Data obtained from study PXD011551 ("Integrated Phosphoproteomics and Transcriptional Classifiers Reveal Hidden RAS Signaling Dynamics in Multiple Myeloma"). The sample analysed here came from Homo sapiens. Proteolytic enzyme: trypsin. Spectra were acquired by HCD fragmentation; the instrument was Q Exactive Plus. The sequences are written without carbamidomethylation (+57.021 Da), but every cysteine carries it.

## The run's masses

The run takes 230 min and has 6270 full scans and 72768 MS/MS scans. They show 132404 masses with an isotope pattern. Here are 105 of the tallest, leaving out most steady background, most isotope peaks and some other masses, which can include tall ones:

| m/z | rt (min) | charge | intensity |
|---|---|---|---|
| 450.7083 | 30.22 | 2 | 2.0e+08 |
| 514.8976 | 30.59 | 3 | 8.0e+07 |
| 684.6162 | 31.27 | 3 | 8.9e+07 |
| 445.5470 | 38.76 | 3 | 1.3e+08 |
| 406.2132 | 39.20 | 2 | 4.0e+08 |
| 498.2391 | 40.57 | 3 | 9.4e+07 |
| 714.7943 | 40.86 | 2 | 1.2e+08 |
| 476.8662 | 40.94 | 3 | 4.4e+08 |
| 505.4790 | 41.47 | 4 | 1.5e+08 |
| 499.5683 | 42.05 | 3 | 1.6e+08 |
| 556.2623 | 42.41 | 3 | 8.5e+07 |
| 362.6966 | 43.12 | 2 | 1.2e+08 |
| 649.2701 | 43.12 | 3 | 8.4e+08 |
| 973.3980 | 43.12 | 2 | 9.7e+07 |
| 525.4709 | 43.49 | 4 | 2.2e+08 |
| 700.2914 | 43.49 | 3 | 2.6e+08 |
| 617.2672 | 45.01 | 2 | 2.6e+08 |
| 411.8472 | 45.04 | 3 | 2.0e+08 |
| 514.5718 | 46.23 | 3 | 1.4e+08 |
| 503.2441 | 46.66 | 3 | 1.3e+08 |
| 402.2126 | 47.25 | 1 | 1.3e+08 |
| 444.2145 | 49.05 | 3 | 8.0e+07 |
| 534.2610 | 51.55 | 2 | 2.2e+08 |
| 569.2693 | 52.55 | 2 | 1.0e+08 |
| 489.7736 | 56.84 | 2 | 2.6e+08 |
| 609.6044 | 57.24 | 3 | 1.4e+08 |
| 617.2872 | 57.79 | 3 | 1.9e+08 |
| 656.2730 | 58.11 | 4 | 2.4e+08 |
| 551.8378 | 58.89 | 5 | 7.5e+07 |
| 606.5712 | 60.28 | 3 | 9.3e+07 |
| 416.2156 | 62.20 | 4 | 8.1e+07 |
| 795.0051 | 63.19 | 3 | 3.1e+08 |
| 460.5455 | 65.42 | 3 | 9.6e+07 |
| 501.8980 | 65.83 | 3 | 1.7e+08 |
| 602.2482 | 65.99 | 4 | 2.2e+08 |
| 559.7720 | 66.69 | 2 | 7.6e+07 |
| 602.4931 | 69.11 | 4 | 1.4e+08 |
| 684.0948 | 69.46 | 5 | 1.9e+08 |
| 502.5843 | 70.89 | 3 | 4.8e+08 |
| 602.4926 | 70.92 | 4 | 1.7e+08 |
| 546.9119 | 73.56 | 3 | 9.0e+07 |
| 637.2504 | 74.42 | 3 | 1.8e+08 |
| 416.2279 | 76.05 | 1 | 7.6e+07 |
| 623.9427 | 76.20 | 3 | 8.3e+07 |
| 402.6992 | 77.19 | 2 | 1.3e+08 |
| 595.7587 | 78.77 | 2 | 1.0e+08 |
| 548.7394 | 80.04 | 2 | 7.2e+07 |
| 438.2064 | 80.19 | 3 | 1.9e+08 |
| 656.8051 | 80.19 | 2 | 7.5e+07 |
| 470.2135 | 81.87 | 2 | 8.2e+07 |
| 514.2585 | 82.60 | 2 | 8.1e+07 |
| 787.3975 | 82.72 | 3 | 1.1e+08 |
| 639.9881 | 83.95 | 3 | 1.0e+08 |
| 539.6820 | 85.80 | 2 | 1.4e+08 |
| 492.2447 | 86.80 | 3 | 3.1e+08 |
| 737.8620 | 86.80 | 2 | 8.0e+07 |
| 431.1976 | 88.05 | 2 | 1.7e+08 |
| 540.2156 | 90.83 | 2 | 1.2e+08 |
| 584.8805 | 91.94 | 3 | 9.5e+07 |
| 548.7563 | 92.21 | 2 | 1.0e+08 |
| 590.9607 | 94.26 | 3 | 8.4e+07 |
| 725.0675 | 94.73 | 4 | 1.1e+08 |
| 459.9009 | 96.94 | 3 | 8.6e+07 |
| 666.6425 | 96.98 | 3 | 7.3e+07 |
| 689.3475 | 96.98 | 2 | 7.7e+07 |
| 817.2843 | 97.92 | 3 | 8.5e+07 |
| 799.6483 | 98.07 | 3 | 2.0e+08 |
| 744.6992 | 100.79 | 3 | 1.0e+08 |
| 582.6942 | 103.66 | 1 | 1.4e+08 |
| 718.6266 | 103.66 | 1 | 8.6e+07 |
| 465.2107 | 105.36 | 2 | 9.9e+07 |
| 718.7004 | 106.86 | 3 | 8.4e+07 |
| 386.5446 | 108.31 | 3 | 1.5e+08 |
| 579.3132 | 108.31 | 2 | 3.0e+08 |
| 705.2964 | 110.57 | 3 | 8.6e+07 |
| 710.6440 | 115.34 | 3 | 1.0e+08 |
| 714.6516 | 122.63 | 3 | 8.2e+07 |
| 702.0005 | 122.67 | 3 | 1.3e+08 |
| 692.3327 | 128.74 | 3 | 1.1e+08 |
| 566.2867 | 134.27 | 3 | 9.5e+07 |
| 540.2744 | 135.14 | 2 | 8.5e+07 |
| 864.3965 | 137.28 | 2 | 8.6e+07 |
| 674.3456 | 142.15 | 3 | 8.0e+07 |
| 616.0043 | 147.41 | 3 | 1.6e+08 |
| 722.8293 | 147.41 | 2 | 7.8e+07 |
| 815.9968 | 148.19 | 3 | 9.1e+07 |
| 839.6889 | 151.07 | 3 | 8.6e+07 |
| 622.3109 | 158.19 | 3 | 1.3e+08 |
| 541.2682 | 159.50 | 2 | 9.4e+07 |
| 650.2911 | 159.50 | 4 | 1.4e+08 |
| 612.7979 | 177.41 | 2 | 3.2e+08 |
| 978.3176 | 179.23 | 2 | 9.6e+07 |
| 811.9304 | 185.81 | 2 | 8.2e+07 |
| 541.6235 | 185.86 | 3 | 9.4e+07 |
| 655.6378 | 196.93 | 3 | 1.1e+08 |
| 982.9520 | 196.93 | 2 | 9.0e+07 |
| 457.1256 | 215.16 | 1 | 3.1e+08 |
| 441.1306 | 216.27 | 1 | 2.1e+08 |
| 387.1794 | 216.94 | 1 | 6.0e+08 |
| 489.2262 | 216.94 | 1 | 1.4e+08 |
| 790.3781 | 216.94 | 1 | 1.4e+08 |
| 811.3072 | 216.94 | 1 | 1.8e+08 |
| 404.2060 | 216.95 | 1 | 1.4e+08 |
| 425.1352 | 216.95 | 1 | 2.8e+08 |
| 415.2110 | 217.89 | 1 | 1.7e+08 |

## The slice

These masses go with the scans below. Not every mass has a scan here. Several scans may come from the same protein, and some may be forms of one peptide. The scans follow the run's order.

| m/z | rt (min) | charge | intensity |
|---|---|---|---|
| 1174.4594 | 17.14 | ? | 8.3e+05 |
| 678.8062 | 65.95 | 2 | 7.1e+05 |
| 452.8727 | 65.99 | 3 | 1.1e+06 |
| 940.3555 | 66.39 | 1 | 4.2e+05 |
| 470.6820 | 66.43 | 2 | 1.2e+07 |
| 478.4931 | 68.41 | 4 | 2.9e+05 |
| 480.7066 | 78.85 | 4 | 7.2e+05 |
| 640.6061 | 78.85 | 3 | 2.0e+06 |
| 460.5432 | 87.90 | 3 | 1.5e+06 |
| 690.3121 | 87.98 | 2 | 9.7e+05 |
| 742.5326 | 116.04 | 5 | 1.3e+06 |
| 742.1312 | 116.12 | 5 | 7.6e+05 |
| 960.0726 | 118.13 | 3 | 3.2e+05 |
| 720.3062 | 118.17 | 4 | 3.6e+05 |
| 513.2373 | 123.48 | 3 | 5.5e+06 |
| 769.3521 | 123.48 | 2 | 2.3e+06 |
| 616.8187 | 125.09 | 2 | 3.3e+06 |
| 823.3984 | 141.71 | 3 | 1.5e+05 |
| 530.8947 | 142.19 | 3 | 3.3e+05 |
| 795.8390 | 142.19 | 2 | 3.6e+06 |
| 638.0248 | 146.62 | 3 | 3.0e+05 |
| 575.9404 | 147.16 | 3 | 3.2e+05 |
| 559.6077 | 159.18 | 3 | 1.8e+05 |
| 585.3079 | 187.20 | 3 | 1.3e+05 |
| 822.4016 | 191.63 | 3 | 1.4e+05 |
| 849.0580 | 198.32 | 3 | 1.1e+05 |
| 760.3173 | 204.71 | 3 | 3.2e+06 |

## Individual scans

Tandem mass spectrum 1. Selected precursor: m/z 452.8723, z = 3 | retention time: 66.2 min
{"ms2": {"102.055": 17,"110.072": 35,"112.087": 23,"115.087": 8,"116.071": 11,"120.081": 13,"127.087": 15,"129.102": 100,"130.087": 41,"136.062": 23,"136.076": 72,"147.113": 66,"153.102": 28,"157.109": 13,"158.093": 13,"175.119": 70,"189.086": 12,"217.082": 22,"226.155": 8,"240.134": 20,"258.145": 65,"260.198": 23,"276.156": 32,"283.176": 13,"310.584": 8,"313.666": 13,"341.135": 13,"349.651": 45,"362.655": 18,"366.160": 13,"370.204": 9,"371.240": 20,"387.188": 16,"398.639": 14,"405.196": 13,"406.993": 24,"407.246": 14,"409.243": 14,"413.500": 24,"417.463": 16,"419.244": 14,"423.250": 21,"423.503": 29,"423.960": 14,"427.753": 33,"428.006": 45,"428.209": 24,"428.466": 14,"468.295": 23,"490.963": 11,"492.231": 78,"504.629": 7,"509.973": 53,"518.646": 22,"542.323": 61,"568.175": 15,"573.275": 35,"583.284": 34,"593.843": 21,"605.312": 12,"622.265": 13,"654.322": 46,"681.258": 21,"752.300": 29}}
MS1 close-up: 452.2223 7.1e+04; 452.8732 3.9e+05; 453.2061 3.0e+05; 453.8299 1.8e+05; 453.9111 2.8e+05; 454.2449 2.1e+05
Interpretation: IDRT(ph)DAISEEK
Probability: 0.99
Alternative assignments: none
Interpreted peaks: imm E 102.06 | imm R-NH3 112.09 | y1-H2O 129.10 | y1-NH3 130.09 | y1 147.11 | y2-H2O 258.15 | y2 276.16 | b5++ 341.14 | y3-H2O 387.19 | y3 405.20 | y4 492.23 | int(DRT(ph)D) 568.18 | y10-H3PO4++ 573.28 | b5-H3PO4 583.28 | y5 605.31 | y10++ 622.27 | b6-H3PO4 654.32 | b5 681.26 | b6 752.30

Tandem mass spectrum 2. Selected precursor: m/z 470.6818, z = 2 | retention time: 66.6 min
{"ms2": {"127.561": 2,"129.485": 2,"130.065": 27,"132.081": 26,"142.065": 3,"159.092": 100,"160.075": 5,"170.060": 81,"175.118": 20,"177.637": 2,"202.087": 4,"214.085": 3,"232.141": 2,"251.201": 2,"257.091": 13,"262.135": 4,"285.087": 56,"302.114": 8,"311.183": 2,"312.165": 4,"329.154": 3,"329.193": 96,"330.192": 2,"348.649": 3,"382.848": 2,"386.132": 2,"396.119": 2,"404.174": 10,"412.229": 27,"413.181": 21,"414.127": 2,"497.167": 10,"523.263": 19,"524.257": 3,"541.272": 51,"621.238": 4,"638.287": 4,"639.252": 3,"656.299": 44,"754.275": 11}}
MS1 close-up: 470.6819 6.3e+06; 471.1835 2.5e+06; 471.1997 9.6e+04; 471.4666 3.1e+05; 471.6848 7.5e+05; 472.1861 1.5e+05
Interpretation: WDET(ph)PGR
Probability: 0.99
Alternative assignments: none
Interpreted peaks: imm W 159.09 | y1 175.12 | y2 232.14 | b2 302.11 | y3-H2O 311.18 | y3-NH3 312.17 | y3 329.19 | y4-H3PO4 412.23 | y5-H3PO4 541.27 | y5-H2O 621.24 | y5 639.25 | y6-H3PO4 656.30 | y6 754.28

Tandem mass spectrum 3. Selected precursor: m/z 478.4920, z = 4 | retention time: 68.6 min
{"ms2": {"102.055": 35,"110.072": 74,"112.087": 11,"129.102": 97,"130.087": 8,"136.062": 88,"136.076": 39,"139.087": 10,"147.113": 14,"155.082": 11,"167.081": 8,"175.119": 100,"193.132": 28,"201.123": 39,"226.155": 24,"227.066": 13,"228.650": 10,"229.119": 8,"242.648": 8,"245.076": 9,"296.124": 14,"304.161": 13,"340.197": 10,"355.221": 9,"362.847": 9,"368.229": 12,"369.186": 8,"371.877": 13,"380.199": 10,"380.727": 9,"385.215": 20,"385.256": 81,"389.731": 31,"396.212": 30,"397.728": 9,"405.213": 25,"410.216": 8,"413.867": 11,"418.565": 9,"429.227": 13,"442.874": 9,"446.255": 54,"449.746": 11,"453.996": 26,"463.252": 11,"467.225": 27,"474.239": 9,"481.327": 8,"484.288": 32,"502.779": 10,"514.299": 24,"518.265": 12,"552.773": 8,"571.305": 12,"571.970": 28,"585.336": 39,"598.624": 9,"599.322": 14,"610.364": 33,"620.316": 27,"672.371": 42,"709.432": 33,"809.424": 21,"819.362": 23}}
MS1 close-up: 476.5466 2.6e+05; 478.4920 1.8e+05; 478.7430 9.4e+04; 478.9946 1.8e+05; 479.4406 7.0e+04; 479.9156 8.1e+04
Interpretation: VERVPKS(ph)PEHSAEPIR
Probability: 0.99
Alternative assignments: none
Interpreted peaks: imm E 102.06 | imm H 110.07 | imm R-NH3 112.09 | y1 175.12 | y3++ 193.13 | a2 201.12 | int(PK) 226.16 | b2 229.12 | b4++ 242.65 | b6++ 355.22 | y3-NH3 368.23 | b3 385.22 | y3 385.26 | b7-H3PO4++ 389.73 | y7-H2O++ 396.21 | y7++ 405.21 | b10+++ 413.87 | b11+++ 442.87 | parent-H3PO4++++ 454.00 | parent-NH3++++ 474.24 | int(RVPK) 481.33 | b4 484.29 | b9-H3PO4++ 502.78 | y4 514.30 | y9++ 518.27 | y10-H3PO4++ 552.77 | b10-H3PO4++ 571.31 | y5 585.34 | y6 672.37 | b6 709.43 | y7 809.42

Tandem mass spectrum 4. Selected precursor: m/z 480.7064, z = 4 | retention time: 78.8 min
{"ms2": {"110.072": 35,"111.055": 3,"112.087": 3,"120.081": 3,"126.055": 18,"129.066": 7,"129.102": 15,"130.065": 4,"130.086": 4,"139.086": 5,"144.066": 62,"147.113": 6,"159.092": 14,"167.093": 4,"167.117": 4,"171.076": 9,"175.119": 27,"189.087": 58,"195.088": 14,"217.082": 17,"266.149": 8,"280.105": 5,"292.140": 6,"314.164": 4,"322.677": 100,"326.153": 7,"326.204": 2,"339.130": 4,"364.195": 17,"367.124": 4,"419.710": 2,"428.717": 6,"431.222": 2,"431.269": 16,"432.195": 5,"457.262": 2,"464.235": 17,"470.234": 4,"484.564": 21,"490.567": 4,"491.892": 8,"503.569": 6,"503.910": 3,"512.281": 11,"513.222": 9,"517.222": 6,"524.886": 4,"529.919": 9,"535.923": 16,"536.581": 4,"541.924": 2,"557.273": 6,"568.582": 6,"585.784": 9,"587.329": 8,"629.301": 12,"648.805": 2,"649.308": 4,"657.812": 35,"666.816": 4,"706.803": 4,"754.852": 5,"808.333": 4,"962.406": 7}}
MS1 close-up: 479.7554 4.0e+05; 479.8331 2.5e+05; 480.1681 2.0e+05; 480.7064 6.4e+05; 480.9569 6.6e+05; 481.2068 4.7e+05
Interpretation: DTPGHGSGWAET(ph)PRTDR
Probability: 0.98
Alternative assignments: none
Interpreted peaks: imm H 110.07 | imm R-NH3 112.09 | imm W 159.09 | int(GH-CO) 167.09 | y1 175.12 | a2 189.09 | int(GH) 195.09 | b2 217.08 | int(PGH) 292.14 | y5-NH3++ 314.16 | y5++ 322.68 | y6-H3PO4++ 364.20 | y7-H3PO4++ 428.72 | y8-H3PO4++ 464.24 | int(PRTD) 470.23 | y8++ 513.22 | y13+++ 517.22 | y9-H3PO4++ 557.27 | y15+++ 568.58 | y10-H3PO4++ 585.78 | y11-H3PO4++ 629.30 | y12-H3PO4++ 657.81 | y12++ 706.80 | y14-H3PO4++ 754.85 | y6-NH3 808.33

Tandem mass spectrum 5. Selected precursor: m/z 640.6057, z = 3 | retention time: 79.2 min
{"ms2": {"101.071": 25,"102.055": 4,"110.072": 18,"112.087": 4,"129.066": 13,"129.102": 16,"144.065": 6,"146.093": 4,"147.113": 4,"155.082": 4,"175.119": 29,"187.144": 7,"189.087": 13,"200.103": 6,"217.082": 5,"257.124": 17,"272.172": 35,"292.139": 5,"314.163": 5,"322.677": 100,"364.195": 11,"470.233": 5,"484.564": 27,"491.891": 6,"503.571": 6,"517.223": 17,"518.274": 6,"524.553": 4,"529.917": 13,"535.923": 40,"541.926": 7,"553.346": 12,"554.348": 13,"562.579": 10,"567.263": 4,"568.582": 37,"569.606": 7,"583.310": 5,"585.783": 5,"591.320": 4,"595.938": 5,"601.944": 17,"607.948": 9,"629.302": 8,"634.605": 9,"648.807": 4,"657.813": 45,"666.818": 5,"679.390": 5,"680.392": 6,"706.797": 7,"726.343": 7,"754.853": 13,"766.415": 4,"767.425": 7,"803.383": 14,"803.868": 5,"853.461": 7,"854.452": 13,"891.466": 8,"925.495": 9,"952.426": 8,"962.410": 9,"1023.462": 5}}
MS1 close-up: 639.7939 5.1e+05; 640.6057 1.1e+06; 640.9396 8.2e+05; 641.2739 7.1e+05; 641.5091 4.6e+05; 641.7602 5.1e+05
Same neutral mass as scan 4, in a different charge state and at about the same time. Shared peaks include scan 4's b2, y1, y5++, y12++ and y15+++.
Interpretation: DTPGHGSGWAET(ph)PRTDR
Probability: 0.95
Alternative assignments: none
Interpreted peaks: imm E 102.06 | imm H 110.07 | imm R-NH3 112.09 | y1 175.12 | a2 189.09 | b2 217.08 | int(PGH) 292.14 | y5-NH3++ 314.16 | y5++ 322.68 | y6-H3PO4++ 364.20 | int(PRTD) 470.23 | y15+++ 568.58 | y10-H3PO4++ 585.78 | parent-H3PO4+++ 607.95 | y11-H3PO4++ 629.30 | parent-H2O+++ 634.61 | y12-H3PO4++ 657.81 | y12++ 706.80 | y13-H3PO4++ 726.34 | y14-H3PO4++ 754.85 | y15-H3PO4++ 803.38

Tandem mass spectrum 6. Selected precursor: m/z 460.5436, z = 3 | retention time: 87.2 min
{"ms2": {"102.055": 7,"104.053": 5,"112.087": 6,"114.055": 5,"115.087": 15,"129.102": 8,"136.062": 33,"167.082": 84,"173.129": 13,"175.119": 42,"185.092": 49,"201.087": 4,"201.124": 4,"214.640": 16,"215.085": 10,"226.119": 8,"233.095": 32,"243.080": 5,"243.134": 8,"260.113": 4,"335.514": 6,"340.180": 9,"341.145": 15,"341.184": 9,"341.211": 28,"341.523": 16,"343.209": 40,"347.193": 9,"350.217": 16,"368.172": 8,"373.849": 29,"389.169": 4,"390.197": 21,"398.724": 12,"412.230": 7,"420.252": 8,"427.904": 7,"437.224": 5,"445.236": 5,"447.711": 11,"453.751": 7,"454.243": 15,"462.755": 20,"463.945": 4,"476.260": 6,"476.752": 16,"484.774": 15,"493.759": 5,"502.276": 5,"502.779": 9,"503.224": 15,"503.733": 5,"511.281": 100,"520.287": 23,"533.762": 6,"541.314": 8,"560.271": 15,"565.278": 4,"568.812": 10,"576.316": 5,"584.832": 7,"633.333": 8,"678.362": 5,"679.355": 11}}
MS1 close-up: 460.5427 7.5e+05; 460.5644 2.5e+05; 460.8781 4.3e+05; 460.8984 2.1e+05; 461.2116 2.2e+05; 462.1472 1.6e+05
Interpretation: EMPQDLRS(ph)PAR
Probability: 0.99
Alternative assignments: none
Interpreted peaks: a1 102.06 | imm M 104.05 | imm R-NH3 112.09 | y1 175.12 | a2 233.10 | b2-H2O 243.08 | int(PQD) 341.15 | y6-H3PO4++ 341.21 | y3 343.21 | y9+++ 373.85 | y6++ 390.20 | y7-H3PO4++ 398.72 | y4-H3PO4 412.23 | y7++ 447.71 | y8-H3PO4++ 462.76 | y8-NH3++ 503.22 | y9-H3PO4++ 511.28 | y9++ 560.27

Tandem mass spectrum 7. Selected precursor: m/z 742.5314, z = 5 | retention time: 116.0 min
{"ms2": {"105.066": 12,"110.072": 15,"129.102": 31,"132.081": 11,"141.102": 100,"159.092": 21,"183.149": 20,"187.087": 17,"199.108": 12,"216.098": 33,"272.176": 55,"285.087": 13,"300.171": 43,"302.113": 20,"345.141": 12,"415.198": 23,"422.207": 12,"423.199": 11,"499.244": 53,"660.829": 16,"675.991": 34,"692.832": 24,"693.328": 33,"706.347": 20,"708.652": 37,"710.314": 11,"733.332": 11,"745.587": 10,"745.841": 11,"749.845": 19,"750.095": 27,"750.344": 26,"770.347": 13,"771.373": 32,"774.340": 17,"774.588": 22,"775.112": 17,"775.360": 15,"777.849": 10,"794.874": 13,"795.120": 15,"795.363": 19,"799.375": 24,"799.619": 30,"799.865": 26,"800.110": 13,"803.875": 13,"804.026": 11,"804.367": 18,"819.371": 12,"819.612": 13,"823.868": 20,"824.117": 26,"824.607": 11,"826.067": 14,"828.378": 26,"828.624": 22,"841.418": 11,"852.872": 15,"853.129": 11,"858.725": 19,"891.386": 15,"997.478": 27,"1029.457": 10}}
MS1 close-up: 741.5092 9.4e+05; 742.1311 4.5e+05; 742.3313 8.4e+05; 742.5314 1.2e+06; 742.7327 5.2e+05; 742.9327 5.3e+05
Interpretation: unassigned

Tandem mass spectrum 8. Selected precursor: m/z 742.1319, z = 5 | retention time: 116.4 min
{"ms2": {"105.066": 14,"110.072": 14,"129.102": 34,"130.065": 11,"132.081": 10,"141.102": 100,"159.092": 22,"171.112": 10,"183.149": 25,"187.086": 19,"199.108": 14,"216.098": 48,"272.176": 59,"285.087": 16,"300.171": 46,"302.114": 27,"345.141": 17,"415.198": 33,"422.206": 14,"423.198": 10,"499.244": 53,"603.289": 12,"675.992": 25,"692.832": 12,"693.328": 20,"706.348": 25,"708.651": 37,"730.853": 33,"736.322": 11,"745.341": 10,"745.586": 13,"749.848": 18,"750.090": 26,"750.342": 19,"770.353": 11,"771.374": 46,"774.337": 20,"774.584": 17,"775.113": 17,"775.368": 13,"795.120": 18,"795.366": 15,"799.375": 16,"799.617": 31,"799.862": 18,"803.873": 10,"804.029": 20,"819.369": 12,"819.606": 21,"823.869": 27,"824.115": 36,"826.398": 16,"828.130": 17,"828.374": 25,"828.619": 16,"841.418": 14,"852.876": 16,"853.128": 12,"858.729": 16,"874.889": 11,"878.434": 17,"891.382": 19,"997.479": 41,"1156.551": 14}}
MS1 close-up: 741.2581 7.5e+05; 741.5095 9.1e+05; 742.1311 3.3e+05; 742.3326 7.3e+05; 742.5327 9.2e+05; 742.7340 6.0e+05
Interpretation: IWDPTPSHT(ph)PAGAATPGRGDT(ph)PGHATPGHGGATSSAR
Probability: 0.10
Alternative assignments: IWDPT(ph)PSHTPAGAATPGRGDT(ph)PGHATPGHGGATSSAR, 0.10; IWDPTPSHT(ph)PAGAAT(ph)PGRGDTPGHATPGHGGATSSAR, 0.05; IWDPT(ph)PSHT(ph)PAGAATPGRGDTPGHATPGHGGATSSAR, 0.05
Too few site-determining ions to place the modification firmly.
Interpreted peaks under the best match: imm H 110.07 | imm W 159.09 | a2 272.18 | b2 300.17 | b3 415.20 | y9++ 422.21 | int(TPSH) 423.20 | y11++ 499.24 | b14-H3PO4++ 692.83 | b14-H3PO4++ isotope 693.33 | y8 706.35 | y22+++ 708.65 | y16++ 730.85 | y11 997.48

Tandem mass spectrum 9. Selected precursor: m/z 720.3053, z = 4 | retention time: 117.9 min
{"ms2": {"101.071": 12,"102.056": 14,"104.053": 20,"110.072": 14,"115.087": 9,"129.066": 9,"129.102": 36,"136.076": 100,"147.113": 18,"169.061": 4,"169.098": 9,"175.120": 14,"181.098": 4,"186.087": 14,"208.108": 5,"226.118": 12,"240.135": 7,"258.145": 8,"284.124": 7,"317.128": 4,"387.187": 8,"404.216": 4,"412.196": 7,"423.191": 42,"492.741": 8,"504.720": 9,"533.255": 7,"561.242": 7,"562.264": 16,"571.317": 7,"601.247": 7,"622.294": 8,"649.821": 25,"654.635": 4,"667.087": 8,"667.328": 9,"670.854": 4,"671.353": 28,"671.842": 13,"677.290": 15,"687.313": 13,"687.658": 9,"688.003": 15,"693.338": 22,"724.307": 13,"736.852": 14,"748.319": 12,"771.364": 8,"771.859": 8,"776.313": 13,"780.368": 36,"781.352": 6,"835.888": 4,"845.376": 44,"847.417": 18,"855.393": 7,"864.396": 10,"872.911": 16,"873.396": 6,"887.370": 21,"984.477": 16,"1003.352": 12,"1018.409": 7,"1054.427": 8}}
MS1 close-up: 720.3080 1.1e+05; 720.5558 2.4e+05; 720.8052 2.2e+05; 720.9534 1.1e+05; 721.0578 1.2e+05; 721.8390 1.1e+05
Interpretation: SS(ph)PHSTYYMGQSSSGGSIHSNLEQEK
Probability: 0.30
Alternative assignments: SSPHS(ph)TYYMGQSSSGGSIHSNLEQEK, 0.15; SSPHSTY(ph)YMGQSSSGGSIHSNLEQEK, 0.15; S(ph)SPHSTYYMGQSSSGGSIHSNLEQEK, 0.10
Too few site-determining ions to place the modification firmly.
Interpreted peaks under the best match: imm Q 101.07 | imm E 102.06 | imm M 104.05 | imm H 110.07 | y1-H2O 129.10 | imm Y 136.08 | y1 147.11 | int(GQ) 186.09 | y2-H2O 258.15 | int(MGQ) 317.13 | y3-NH3 387.19 | y3 404.22 | y8++ 492.74 | y4 533.26 | y12++ 649.82 | y13++ 693.34 | y14++ 736.85 | y15-H2O++ 771.36 | y15-NH3++ 771.86 | y15++ 780.37 | y16-NH3++ 835.89 | y7 847.42 | y17-NH3++ 864.40 | y17++ 872.91 | y8 984.48 | b8 1003.35

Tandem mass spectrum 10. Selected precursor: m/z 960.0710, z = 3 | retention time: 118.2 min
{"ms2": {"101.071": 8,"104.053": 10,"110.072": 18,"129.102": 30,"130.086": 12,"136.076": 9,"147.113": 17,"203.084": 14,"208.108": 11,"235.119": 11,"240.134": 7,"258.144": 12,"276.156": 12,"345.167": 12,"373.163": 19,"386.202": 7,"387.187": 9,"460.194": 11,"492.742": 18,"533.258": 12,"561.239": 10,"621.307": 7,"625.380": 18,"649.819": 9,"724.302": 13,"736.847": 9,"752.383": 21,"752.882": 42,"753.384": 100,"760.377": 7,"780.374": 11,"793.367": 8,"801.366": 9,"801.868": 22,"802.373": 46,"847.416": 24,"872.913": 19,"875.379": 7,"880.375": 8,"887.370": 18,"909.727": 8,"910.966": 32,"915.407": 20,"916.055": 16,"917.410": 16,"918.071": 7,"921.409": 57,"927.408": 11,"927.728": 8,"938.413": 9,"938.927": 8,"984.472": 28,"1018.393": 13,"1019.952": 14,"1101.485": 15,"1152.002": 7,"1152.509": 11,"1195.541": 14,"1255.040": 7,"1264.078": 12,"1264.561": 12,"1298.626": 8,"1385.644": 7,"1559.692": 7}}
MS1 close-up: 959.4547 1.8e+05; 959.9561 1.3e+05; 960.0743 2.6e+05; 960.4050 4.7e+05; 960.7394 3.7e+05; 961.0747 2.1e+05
Interpretation: SS(ph)PHSTYYMGQSSSGGSIHSNLEQEK
Probability: 0.80
Alternative assignments: S(ph)SPHSTYYMGQSSSGGSIHSNLEQEK, 0.15
Too few site-determining ions to place the modification firmly.
Interpreted peaks under the best match: imm Q 101.07 | imm M 104.05 | imm H 110.07 | y1-H2O 129.10 | y1-NH3 130.09 | imm Y 136.08 | y1 147.11 | y2-H2O 258.14 | y2 276.16 | y3-H2O 386.20 | y3-NH3 387.19 | y8++ 492.74 | y4 533.26 | y11++ 621.31 | y12++ 649.82 | y14++ 736.85 | y6 760.38 | y15++ 780.37 | y7 847.42 | y17++ 872.91 | parent-H3PO4+++ 927.41 | y18++ 938.41 | y8 984.47 | y19++ 1019.95 | y20++ 1101.49 | y21++ 1152.00 | y21++ isotope 1152.51 | y22++ 1195.54 | y23-H2O++ 1255.04 | y23++ 1264.08 | y12 1298.63 | y13 1385.64

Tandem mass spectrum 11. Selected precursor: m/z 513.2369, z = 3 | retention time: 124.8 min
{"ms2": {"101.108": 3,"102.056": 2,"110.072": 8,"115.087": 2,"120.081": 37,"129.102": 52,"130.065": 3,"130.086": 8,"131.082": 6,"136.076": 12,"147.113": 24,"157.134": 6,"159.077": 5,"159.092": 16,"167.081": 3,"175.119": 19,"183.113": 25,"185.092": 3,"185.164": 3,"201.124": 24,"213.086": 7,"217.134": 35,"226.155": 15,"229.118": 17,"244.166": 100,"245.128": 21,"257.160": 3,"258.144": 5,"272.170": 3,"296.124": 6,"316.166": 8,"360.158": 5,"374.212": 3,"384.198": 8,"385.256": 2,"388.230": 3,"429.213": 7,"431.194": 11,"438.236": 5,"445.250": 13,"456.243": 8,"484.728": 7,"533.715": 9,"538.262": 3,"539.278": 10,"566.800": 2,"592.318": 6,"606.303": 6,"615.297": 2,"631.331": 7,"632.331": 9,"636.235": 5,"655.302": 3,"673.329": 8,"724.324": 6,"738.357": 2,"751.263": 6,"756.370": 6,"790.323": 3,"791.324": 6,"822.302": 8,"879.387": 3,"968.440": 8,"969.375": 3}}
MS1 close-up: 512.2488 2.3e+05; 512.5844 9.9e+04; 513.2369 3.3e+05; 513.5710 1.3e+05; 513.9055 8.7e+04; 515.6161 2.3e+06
Interpretation: LDPFADGGKT(ph)PDPK
Probability: 0.90
Alternative assignments: none
Interpreted peaks: imm K 101.11 | imm F 120.08 | y1-H2O 129.10 | y1-NH3 130.09 | y1 147.11 | a2 201.12 | y2-H2O 226.16 | b2 229.12 | y2 244.17 | int(PFA) 316.17 | int(DPF) 360.16 | y8-H2O++ 431.19 | y4-H2O 438.24 | y4 456.24 | y5-H3PO4 539.28 | y12-H3PO4++ 606.30 | y12++ 655.30 | y8 879.39

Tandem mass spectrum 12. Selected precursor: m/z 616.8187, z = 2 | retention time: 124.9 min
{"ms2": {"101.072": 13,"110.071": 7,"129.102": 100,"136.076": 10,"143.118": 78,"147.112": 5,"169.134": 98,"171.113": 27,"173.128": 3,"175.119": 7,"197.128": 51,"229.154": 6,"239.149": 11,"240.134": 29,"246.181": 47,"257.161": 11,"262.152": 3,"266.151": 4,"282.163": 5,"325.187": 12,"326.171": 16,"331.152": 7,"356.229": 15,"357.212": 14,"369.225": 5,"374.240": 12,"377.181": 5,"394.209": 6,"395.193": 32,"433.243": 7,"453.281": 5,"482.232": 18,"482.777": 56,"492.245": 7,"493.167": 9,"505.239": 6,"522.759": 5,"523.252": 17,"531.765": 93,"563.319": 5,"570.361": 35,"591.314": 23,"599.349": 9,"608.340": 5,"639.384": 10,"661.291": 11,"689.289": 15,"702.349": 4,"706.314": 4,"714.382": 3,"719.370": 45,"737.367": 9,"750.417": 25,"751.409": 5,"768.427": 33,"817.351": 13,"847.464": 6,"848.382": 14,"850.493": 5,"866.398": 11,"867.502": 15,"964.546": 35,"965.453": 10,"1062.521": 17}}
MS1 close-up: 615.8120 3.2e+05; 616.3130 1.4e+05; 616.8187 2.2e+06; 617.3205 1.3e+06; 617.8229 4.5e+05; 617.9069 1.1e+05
Interpretation: AVPVES(ph)PVQKV
Probability: 0.99
Alternative assignments: none
Interpreted peaks: imm Q 101.07 | a2 143.12 | int(VP-CO) 169.13 | b2 171.11 | int(VP) 197.13 | y2-NH3 229.15 | y2 246.18 | int(QK) 257.16 | int(PVQ) 325.19 | int(PVE) 326.17 | y3-H2O 356.23 | y3-NH3 357.21 | y3 374.24 | int(PVQK) 453.28 | y9-H3PO4++ 482.78 | int(PVES(ph)) 493.17 | y9-H2O++ 522.76 | y9-NH3++ 523.25 | y9++ 531.77 | y5 570.36 | y6-H3PO4 639.38 | int(PVES(ph)PV) 689.29 | y7-H3PO4 768.43 | y7 866.40 | y9-H3PO4 964.55 | y9 1062.52

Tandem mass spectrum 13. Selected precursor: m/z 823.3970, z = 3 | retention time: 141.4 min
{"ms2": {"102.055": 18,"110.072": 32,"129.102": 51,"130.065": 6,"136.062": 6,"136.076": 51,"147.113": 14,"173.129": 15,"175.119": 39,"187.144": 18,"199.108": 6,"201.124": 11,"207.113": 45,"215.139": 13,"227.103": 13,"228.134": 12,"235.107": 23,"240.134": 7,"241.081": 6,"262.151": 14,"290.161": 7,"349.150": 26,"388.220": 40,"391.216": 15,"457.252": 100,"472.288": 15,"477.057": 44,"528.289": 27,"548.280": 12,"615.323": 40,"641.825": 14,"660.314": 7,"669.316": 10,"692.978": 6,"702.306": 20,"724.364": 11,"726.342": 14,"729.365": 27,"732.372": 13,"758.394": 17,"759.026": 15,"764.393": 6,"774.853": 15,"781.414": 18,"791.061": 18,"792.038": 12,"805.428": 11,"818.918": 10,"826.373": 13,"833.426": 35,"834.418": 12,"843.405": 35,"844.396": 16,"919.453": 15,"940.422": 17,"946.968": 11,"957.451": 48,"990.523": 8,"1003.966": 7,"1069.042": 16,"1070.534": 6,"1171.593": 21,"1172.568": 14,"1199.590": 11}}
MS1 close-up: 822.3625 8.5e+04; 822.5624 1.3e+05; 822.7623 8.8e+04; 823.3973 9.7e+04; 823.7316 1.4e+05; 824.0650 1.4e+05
Interpretation: AYNLNRTPS(ph)TVTLNNNSAPANR
Probability: 0.60
Alternative assignments: AYNLNRTPST(ph)VTLNNNSAPANR, 0.30
Too few site-determining ions to place the modification firmly.
Interpreted peaks under the best match: imm Y 136.08 | int(TV-CO) 173.13 | y1 175.12 | int(TL-CO) 187.14 | int(TP) 199.11 | int(TV) 201.12 | a2 207.11 | int(TL) 215.14 | int(NL) 228.13 | b2 235.11 | int(APA) 240.13 | b3 349.15 | y4 457.25 | y5 528.29 | y6 615.32 | y7 729.37 | b6 732.37 | b14-H3PO4++ 764.39 | a7 805.43 | y8-NH3 826.37 | b7 833.43 | y8 843.41 | y9-NH3 940.42 | y9 957.45 | y18++ 1003.97 | y10 1070.53 | y11 1171.59

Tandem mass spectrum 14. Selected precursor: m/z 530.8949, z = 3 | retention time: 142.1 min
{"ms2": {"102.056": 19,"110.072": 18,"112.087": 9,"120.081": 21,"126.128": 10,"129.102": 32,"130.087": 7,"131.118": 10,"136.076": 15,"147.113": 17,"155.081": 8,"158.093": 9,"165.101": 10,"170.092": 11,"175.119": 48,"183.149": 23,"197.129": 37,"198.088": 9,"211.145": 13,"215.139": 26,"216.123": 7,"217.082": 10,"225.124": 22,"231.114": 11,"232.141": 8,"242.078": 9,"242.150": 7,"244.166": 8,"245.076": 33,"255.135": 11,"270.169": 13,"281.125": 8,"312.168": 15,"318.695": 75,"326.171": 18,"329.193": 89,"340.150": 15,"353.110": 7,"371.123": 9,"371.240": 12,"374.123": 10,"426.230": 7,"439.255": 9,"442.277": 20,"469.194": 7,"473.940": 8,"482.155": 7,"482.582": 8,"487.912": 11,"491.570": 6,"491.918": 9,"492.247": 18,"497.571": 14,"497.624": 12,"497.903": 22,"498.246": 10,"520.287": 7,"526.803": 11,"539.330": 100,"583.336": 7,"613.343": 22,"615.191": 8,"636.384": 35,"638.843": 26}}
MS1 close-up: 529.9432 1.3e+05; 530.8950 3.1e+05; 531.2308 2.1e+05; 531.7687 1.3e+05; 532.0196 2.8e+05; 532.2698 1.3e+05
Interpretation: ELDEEGS(ph)DPPLPGR
Probability: 0.90
Alternative assignments: none
Interpreted peaks: a1 102.06 | imm R-NH3 112.09 | int(PG) 155.08 | y1-NH3 158.09 | y3++ 165.10 | y1 175.12 | int(PL-CO) 183.15 | int(PL) 211.15 | a2 215.14 | int(DE-CO) 217.08 | b2-H2O 225.12 | y2 232.14 | int(DE) 245.08 | y5++ 270.17 | y3-NH3 312.17 | y6++ 318.70 | y3 329.19 | b3-H2O 340.15 | y4 442.28 | b4-H2O 469.19 | y5 539.33 | y6 636.38

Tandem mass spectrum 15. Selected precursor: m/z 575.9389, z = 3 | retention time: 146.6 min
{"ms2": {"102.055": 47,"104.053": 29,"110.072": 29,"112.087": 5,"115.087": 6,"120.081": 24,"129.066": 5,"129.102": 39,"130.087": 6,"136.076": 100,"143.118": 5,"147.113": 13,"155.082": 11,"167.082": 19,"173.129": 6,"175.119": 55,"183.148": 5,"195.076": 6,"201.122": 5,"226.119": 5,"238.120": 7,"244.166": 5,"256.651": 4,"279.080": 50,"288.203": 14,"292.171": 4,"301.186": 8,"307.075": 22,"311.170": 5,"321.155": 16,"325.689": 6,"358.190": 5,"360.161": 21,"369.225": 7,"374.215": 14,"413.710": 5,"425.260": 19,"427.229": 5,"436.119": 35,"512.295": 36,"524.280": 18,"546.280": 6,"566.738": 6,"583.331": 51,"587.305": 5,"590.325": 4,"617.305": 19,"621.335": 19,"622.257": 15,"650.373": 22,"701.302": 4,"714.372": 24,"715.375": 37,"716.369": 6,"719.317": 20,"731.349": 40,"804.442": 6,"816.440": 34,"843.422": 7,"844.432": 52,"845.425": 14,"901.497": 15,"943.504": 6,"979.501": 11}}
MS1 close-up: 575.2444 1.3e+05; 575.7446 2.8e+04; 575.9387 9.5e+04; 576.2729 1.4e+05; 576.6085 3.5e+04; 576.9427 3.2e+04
Interpretation: RAMLDSGIYPPGS(ph)PGK
Probability: 0.98
Alternative assignments: none
Interpreted peaks: imm M 104.05 | imm R-NH3 112.09 | y1-H2O 129.10 | y1-NH3 130.09 | imm Y 136.08 | y1 147.11 | y3 301.19 | y7-H3PO4++ 311.17 | y7++ 360.16 | b8-H2O++ 413.71 | y5-H3PO4 427.23 | y6-H3PO4 524.28 | b5 587.31 | y7-H3PO4 621.34 | y6 622.26 | y7-H2O 701.30 | y7 719.32 | b7 731.35 | a8 816.44 | b8 844.43

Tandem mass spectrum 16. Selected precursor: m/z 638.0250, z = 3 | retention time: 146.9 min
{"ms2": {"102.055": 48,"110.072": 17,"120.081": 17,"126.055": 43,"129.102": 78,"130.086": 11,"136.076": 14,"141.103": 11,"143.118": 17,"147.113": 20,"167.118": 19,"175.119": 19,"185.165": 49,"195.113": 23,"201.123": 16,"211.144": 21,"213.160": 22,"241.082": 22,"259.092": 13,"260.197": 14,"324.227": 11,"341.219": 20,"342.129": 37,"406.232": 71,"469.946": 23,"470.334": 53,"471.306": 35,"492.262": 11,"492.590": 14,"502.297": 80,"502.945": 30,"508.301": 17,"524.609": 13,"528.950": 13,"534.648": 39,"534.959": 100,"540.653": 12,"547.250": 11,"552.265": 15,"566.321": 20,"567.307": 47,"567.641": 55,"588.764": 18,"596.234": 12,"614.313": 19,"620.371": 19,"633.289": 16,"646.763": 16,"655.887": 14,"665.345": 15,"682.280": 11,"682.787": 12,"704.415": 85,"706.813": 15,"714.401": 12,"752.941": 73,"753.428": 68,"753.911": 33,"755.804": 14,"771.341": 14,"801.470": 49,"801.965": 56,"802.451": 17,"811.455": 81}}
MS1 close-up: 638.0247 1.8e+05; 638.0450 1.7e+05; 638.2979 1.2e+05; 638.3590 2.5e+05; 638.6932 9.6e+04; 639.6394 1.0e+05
Interpretation: VLPPPAGYVPIRT(ph)PARK
Probability: 0.90
Alternative assignments: none
Interpreted peaks: y1-H2O 129.10 | y1-NH3 130.09 | imm Y 136.08 | y1 147.11 | a2 185.17 | b2 213.16 | y4 471.31 | y14+++ 534.96 | y15+++ 567.31 | y15+++ isotope 567.64 | y11-H3PO4++ 620.37 | y12-H3PO4++ 655.89 | y13-H3PO4++ 704.42 | y14-H3PO4++ 752.94 | y15-H3PO4++ 801.47 | y15-H3PO4++ isotope 801.97

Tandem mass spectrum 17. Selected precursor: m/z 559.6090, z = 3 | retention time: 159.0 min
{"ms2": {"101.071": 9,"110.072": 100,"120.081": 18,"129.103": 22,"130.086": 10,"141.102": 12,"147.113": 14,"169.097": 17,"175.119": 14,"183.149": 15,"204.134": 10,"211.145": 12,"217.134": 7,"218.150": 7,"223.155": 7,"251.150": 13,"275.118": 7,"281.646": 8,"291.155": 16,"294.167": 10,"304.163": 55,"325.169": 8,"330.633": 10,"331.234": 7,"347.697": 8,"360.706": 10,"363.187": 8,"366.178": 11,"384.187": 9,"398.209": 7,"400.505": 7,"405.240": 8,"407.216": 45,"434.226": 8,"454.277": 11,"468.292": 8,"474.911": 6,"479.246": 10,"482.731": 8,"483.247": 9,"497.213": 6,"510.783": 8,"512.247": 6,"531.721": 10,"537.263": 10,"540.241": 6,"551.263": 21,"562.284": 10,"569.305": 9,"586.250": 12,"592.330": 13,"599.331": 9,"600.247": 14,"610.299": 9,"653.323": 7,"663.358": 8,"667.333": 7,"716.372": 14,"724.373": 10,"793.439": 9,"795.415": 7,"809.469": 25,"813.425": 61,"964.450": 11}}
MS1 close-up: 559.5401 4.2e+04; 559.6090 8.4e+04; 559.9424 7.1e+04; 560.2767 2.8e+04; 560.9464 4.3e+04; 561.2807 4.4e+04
Interpretation: IPASQTS(ph)VPFDHLGK
Probability: 0.45
Alternative assignments: IPASQT(ph)SVPFDHLGK, 0.30; IPAS(ph)QTSVPFDHLGK, 0.25
Too few site-determining ions to place the modification firmly.
Interpreted peaks under the best match: imm Q 101.07 | imm H 110.07 | imm F 120.08 | y1-H2O 129.10 | y1-NH3 130.09 | y1 147.11 | a2 183.15 | y2 204.13 | b2 211.15 | int(DHL) 366.18 | int(PASQ) 384.19 | y7-H2O++ 398.21 | y7++ 407.22 | y4 454.28 | int(PFDH) 497.21 | y5 569.31 | int(PFDHL) 610.30 | y6 716.37 | y7-H2O 795.42 | y7 813.43

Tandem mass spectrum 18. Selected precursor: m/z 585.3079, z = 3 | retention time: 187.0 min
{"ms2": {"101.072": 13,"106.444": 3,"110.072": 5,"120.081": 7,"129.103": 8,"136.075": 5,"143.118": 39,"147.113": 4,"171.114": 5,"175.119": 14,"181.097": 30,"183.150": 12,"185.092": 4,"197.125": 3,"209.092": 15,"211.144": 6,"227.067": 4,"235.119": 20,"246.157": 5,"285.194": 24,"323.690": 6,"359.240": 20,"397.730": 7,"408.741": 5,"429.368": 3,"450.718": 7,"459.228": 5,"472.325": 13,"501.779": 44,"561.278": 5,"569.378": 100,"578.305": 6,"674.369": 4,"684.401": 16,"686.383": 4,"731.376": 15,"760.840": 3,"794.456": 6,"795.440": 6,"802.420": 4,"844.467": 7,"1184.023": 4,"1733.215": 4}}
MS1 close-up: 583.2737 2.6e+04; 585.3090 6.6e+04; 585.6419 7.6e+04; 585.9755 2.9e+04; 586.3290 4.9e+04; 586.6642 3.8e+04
Interpretation: GIPHSLS(ph)GLQDPIIAR
Probability: 0.55
Alternative assignments: GIPHS(ph)LSGLQDPIIAR, 0.45
Too few site-determining ions to place the modification firmly.
Interpreted peaks under the best match: imm Q 101.07 | imm H 110.07 | a2 143.12 | b2 171.11 | y1 175.12 | int(IP-CO) 183.15 | int(IP) 211.14 | int(PH) 235.12 | y2 246.16 | y5++ 285.19 | y3 359.24 | y7-H2O++ 397.73 | y4 472.33 | y5 569.38 | b7-H3PO4 674.37 | y6 684.40 | b8-H3PO4 731.38 | y7-H2O 794.46 | y7-NH3 795.44 | b9-H3PO4 844.47

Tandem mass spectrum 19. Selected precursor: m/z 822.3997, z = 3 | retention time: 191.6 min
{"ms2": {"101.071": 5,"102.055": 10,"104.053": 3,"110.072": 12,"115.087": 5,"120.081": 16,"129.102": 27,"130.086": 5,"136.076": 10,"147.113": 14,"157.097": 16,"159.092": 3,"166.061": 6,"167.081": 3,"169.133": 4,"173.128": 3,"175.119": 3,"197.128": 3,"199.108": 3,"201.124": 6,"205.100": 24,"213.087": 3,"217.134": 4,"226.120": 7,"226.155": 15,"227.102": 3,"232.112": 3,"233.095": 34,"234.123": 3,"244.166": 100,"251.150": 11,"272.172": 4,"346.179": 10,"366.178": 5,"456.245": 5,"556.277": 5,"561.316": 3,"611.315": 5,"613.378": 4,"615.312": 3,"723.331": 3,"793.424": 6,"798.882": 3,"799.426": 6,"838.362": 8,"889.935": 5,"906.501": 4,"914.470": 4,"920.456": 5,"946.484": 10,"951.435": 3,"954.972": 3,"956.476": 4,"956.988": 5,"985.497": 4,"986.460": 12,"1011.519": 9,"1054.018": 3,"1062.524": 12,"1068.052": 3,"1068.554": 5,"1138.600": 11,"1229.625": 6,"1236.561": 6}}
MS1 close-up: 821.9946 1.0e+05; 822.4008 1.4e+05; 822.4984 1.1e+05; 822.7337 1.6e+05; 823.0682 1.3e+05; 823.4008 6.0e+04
Relative to scan 11, this peptide measures about 927.49 Da heavier. Shared peaks include that scan's y1, y2 and y4.
Interpretation: TMIIS(ph)PERLDPFADGGKTPDPK
Probability: 0.99
Alternative assignments: none
Interpreted peaks: imm E 102.06 | imm M 104.05 | imm F 120.08 | y1-H2O 129.10 | y1-NH3 130.09 | y1 147.11 | int(TP) 199.11 | a2 205.10 | int(DP) 213.09 | y2-H2O 226.16 | int(PE) 227.10 | b2 233.10 | y2 244.17 | b3 346.18 | y4 456.25 | int(PERLD) 611.32 | y12++ 615.31 | y8 799.43 | y9 914.47 | y17++ 920.46 | y18-H3PO4++ 954.97 | b18-H3PO4++ 956.48 | y10 985.50 | y19-H3PO4++ 1011.52 | b20-H3PO4++ 1062.52 | y20-H3PO4++ 1068.05 | y20-H3PO4++ isotope 1068.55 | b10-H3PO4 1138.60 | y12 1229.63 | b10 1236.56

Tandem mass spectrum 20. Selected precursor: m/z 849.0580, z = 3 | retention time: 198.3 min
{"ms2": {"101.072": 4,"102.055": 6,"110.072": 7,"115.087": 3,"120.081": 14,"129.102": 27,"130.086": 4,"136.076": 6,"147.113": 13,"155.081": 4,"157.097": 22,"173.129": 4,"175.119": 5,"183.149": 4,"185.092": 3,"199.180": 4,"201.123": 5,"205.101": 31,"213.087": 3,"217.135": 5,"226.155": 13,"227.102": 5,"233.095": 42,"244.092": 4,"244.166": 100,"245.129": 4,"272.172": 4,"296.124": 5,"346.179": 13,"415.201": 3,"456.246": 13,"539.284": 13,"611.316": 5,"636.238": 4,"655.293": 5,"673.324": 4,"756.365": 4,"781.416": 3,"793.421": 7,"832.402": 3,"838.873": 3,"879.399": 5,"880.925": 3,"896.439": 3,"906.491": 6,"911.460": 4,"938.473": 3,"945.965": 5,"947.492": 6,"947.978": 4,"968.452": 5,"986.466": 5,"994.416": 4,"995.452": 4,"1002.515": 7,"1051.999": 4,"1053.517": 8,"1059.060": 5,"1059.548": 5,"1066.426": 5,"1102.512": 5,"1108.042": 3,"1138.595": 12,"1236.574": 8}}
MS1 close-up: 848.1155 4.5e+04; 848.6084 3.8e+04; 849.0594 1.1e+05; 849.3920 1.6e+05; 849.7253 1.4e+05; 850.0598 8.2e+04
Against scan 19, this peptide measures about 79.97 Da heavier. Shared peaks include scan 19's b2, b3, b10, y1, y2 and y4. Shifted by that mass, divided by the ion's charge: scan 19's y8 to 879.40, y12++ to 655.29.
Interpretation: TMIIS(ph)PERLDPFADGGKT(ph)PDPK
Probability: 0.90
Alternative assignments: none
Interpreted peaks: imm E 102.06 | imm F 120.08 | y1-H2O 129.10 | y1-NH3 130.09 | y1 147.11 | int(DP-CO) 185.09 | a2 205.10 | int(DP) 213.09 | int(PF-CO) 217.14 | y2-H2O 226.16 | int(PE) 227.10 | b2 233.10 | int(ADG) 244.09 | y2 244.17 | int(PF) 245.13 | b3 346.18 | y4 456.25 | y5-H3PO4 539.28 | int(PERLD) 611.32 | y12++ 655.29 | y8-H3PO4 781.42 | y8 879.40 | y9-H3PO4 896.44 | y17-H3PO4++ 911.46 | y9 994.42 | b20-H3PO4++ 1102.51 | y20-H3PO4++ 1108.04 | b10-H3PO4 1138.60 | b10 1236.57

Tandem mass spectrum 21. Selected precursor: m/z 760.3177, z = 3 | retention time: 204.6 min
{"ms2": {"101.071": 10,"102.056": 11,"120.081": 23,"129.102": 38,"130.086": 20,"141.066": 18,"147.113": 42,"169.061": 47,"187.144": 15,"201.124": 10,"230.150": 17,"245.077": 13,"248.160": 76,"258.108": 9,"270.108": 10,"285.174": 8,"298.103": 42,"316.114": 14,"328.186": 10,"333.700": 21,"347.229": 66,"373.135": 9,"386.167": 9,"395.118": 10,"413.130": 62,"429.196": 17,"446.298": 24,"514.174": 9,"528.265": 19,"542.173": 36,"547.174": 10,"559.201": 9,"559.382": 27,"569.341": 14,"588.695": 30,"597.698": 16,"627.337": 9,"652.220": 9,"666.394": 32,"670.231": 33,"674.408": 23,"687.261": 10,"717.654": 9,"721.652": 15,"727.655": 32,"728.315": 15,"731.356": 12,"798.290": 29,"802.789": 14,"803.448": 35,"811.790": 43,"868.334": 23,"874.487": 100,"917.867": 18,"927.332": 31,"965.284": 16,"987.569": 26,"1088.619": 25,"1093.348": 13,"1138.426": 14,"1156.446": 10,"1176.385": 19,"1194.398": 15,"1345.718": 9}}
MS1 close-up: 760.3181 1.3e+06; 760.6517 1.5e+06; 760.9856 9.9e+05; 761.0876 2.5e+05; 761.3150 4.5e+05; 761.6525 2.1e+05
Interpretation: S(ph)GEDEQQEQT(ph)IAEDLVVTK
Probability: 0.99
Alternative assignments: none
Interpreted peaks: imm Q 101.07 | imm E 102.06 | y1-H2O 129.10 | y1-NH3 130.09 | y1 147.11 | y2-H2O 230.15 | y2 248.16 | int(AED-H2O) 298.10 | int(AED) 316.11 | int(DLV) 328.19 | y3 347.23 | int(DEQ) 373.14 | int(EQQ) 386.17 | int(IAED) 429.20 | y4 446.30 | y5 559.38 | y6 674.41 | parent-H3PO4+++ 727.66 | y7 803.45 | y8 874.49 | b8-H2O 965.28 | y9 987.57 | b9-H2O 1093.35 | b10-H3PO4 1194.40

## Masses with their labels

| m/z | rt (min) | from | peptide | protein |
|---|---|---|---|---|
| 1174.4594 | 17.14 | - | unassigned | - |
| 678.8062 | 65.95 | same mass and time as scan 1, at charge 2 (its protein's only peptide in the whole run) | IDRT(ph)DAISEEK | SAR1A (rests on one peptide) |
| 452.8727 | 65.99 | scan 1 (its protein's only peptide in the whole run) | IDRT(ph)DAISEEK | SAR1A (rests on one peptide) |
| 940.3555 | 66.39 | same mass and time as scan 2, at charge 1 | WDET(ph)PGR | SF3B1 |
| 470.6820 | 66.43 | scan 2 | WDET(ph)PGR | SF3B1 |
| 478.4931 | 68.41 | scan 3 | VERVPKS(ph)PEHSAEPIR | KIDINS220 |
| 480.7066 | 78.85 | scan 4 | DTPGHGSGWAET(ph)PRTDR | SF3B1 |
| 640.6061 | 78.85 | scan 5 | DTPGHGSGWAET(ph)PRTDR | SF3B1 |
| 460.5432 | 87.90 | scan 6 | EMPQDLRS(ph)PAR | SGTA |
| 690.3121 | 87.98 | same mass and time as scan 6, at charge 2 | EMPQDLRS(ph)PAR | SGTA |
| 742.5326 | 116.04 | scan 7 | unassigned | - |
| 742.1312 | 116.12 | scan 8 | IWDPTPSHT(ph)PAGAATPGRGDT(ph)PGHATPGHGGATSSAR (only a guess) | SF3B1, if the peptide is right |
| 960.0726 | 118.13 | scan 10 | SS(ph)PHSTYYMGQSSSGGSIHSNLEQEK (site uncertain) | KIDINS220 |
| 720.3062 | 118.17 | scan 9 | SS(ph)PHSTYYMGQSSSGGSIHSNLEQEK (only a guess) | KIDINS220, if the peptide is right |
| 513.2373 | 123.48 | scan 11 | LDPFADGGKT(ph)PDPK | SF3B1 |
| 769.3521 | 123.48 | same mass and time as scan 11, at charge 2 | LDPFADGGKT(ph)PDPK | SF3B1 |
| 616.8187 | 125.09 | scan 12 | AVPVES(ph)PVQKV | SLC35B2 |
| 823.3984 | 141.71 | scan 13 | AYNLNRTPS(ph)TVTLNNNSAPANR (site uncertain) | KIDINS220 |
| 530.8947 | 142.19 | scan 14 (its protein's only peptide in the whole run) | ELDEEGS(ph)DPPLPGR | CHLSN (rests on one peptide) |
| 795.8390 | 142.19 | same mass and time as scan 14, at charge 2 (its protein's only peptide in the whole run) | ELDEEGS(ph)DPPLPGR | CHLSN (rests on one peptide) |
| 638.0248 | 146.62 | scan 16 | VLPPPAGYVPIRT(ph)PARK | SF3B1 |
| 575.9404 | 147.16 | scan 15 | RAMLDSGIYPPGS(ph)PGK | SNAPIN |
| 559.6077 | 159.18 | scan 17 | IPASQTS(ph)VPFDHLGK (site uncertain) | CSNK1E |
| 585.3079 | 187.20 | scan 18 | GIPHSLS(ph)GLQDPIIAR (site uncertain) | KIDINS220 |
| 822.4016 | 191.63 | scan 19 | TMIIS(ph)PERLDPFADGGKTPDPK | SF3B1 |
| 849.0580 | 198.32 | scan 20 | TMIIS(ph)PERLDPFADGGKT(ph)PDPK | SF3B1 |
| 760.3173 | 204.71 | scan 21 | S(ph)GEDEQQEQT(ph)IAEDLVVTK | PA2G4 |

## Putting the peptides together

- Scans 2, 4, 5, 11, 16, 19 and 20: 5 peptides of Splicing factor 3B subunit 1 (SF3B1, O75533). These scans cover residues 125-146, 232-238, 302-318 and 414-430 of its 1304 residues. Scan 8 may belong here too.
- Scans 3, 10, 13 and 18: 4 peptides of Kinase D-interacting substrate of 220 kDa (KIDINS220, Q9ULH0). These scans cover residues 1410-1435, 1549-1564, 1627-1642 and 1673-1694 of its 1771 residues. Scan 9 may belong here too.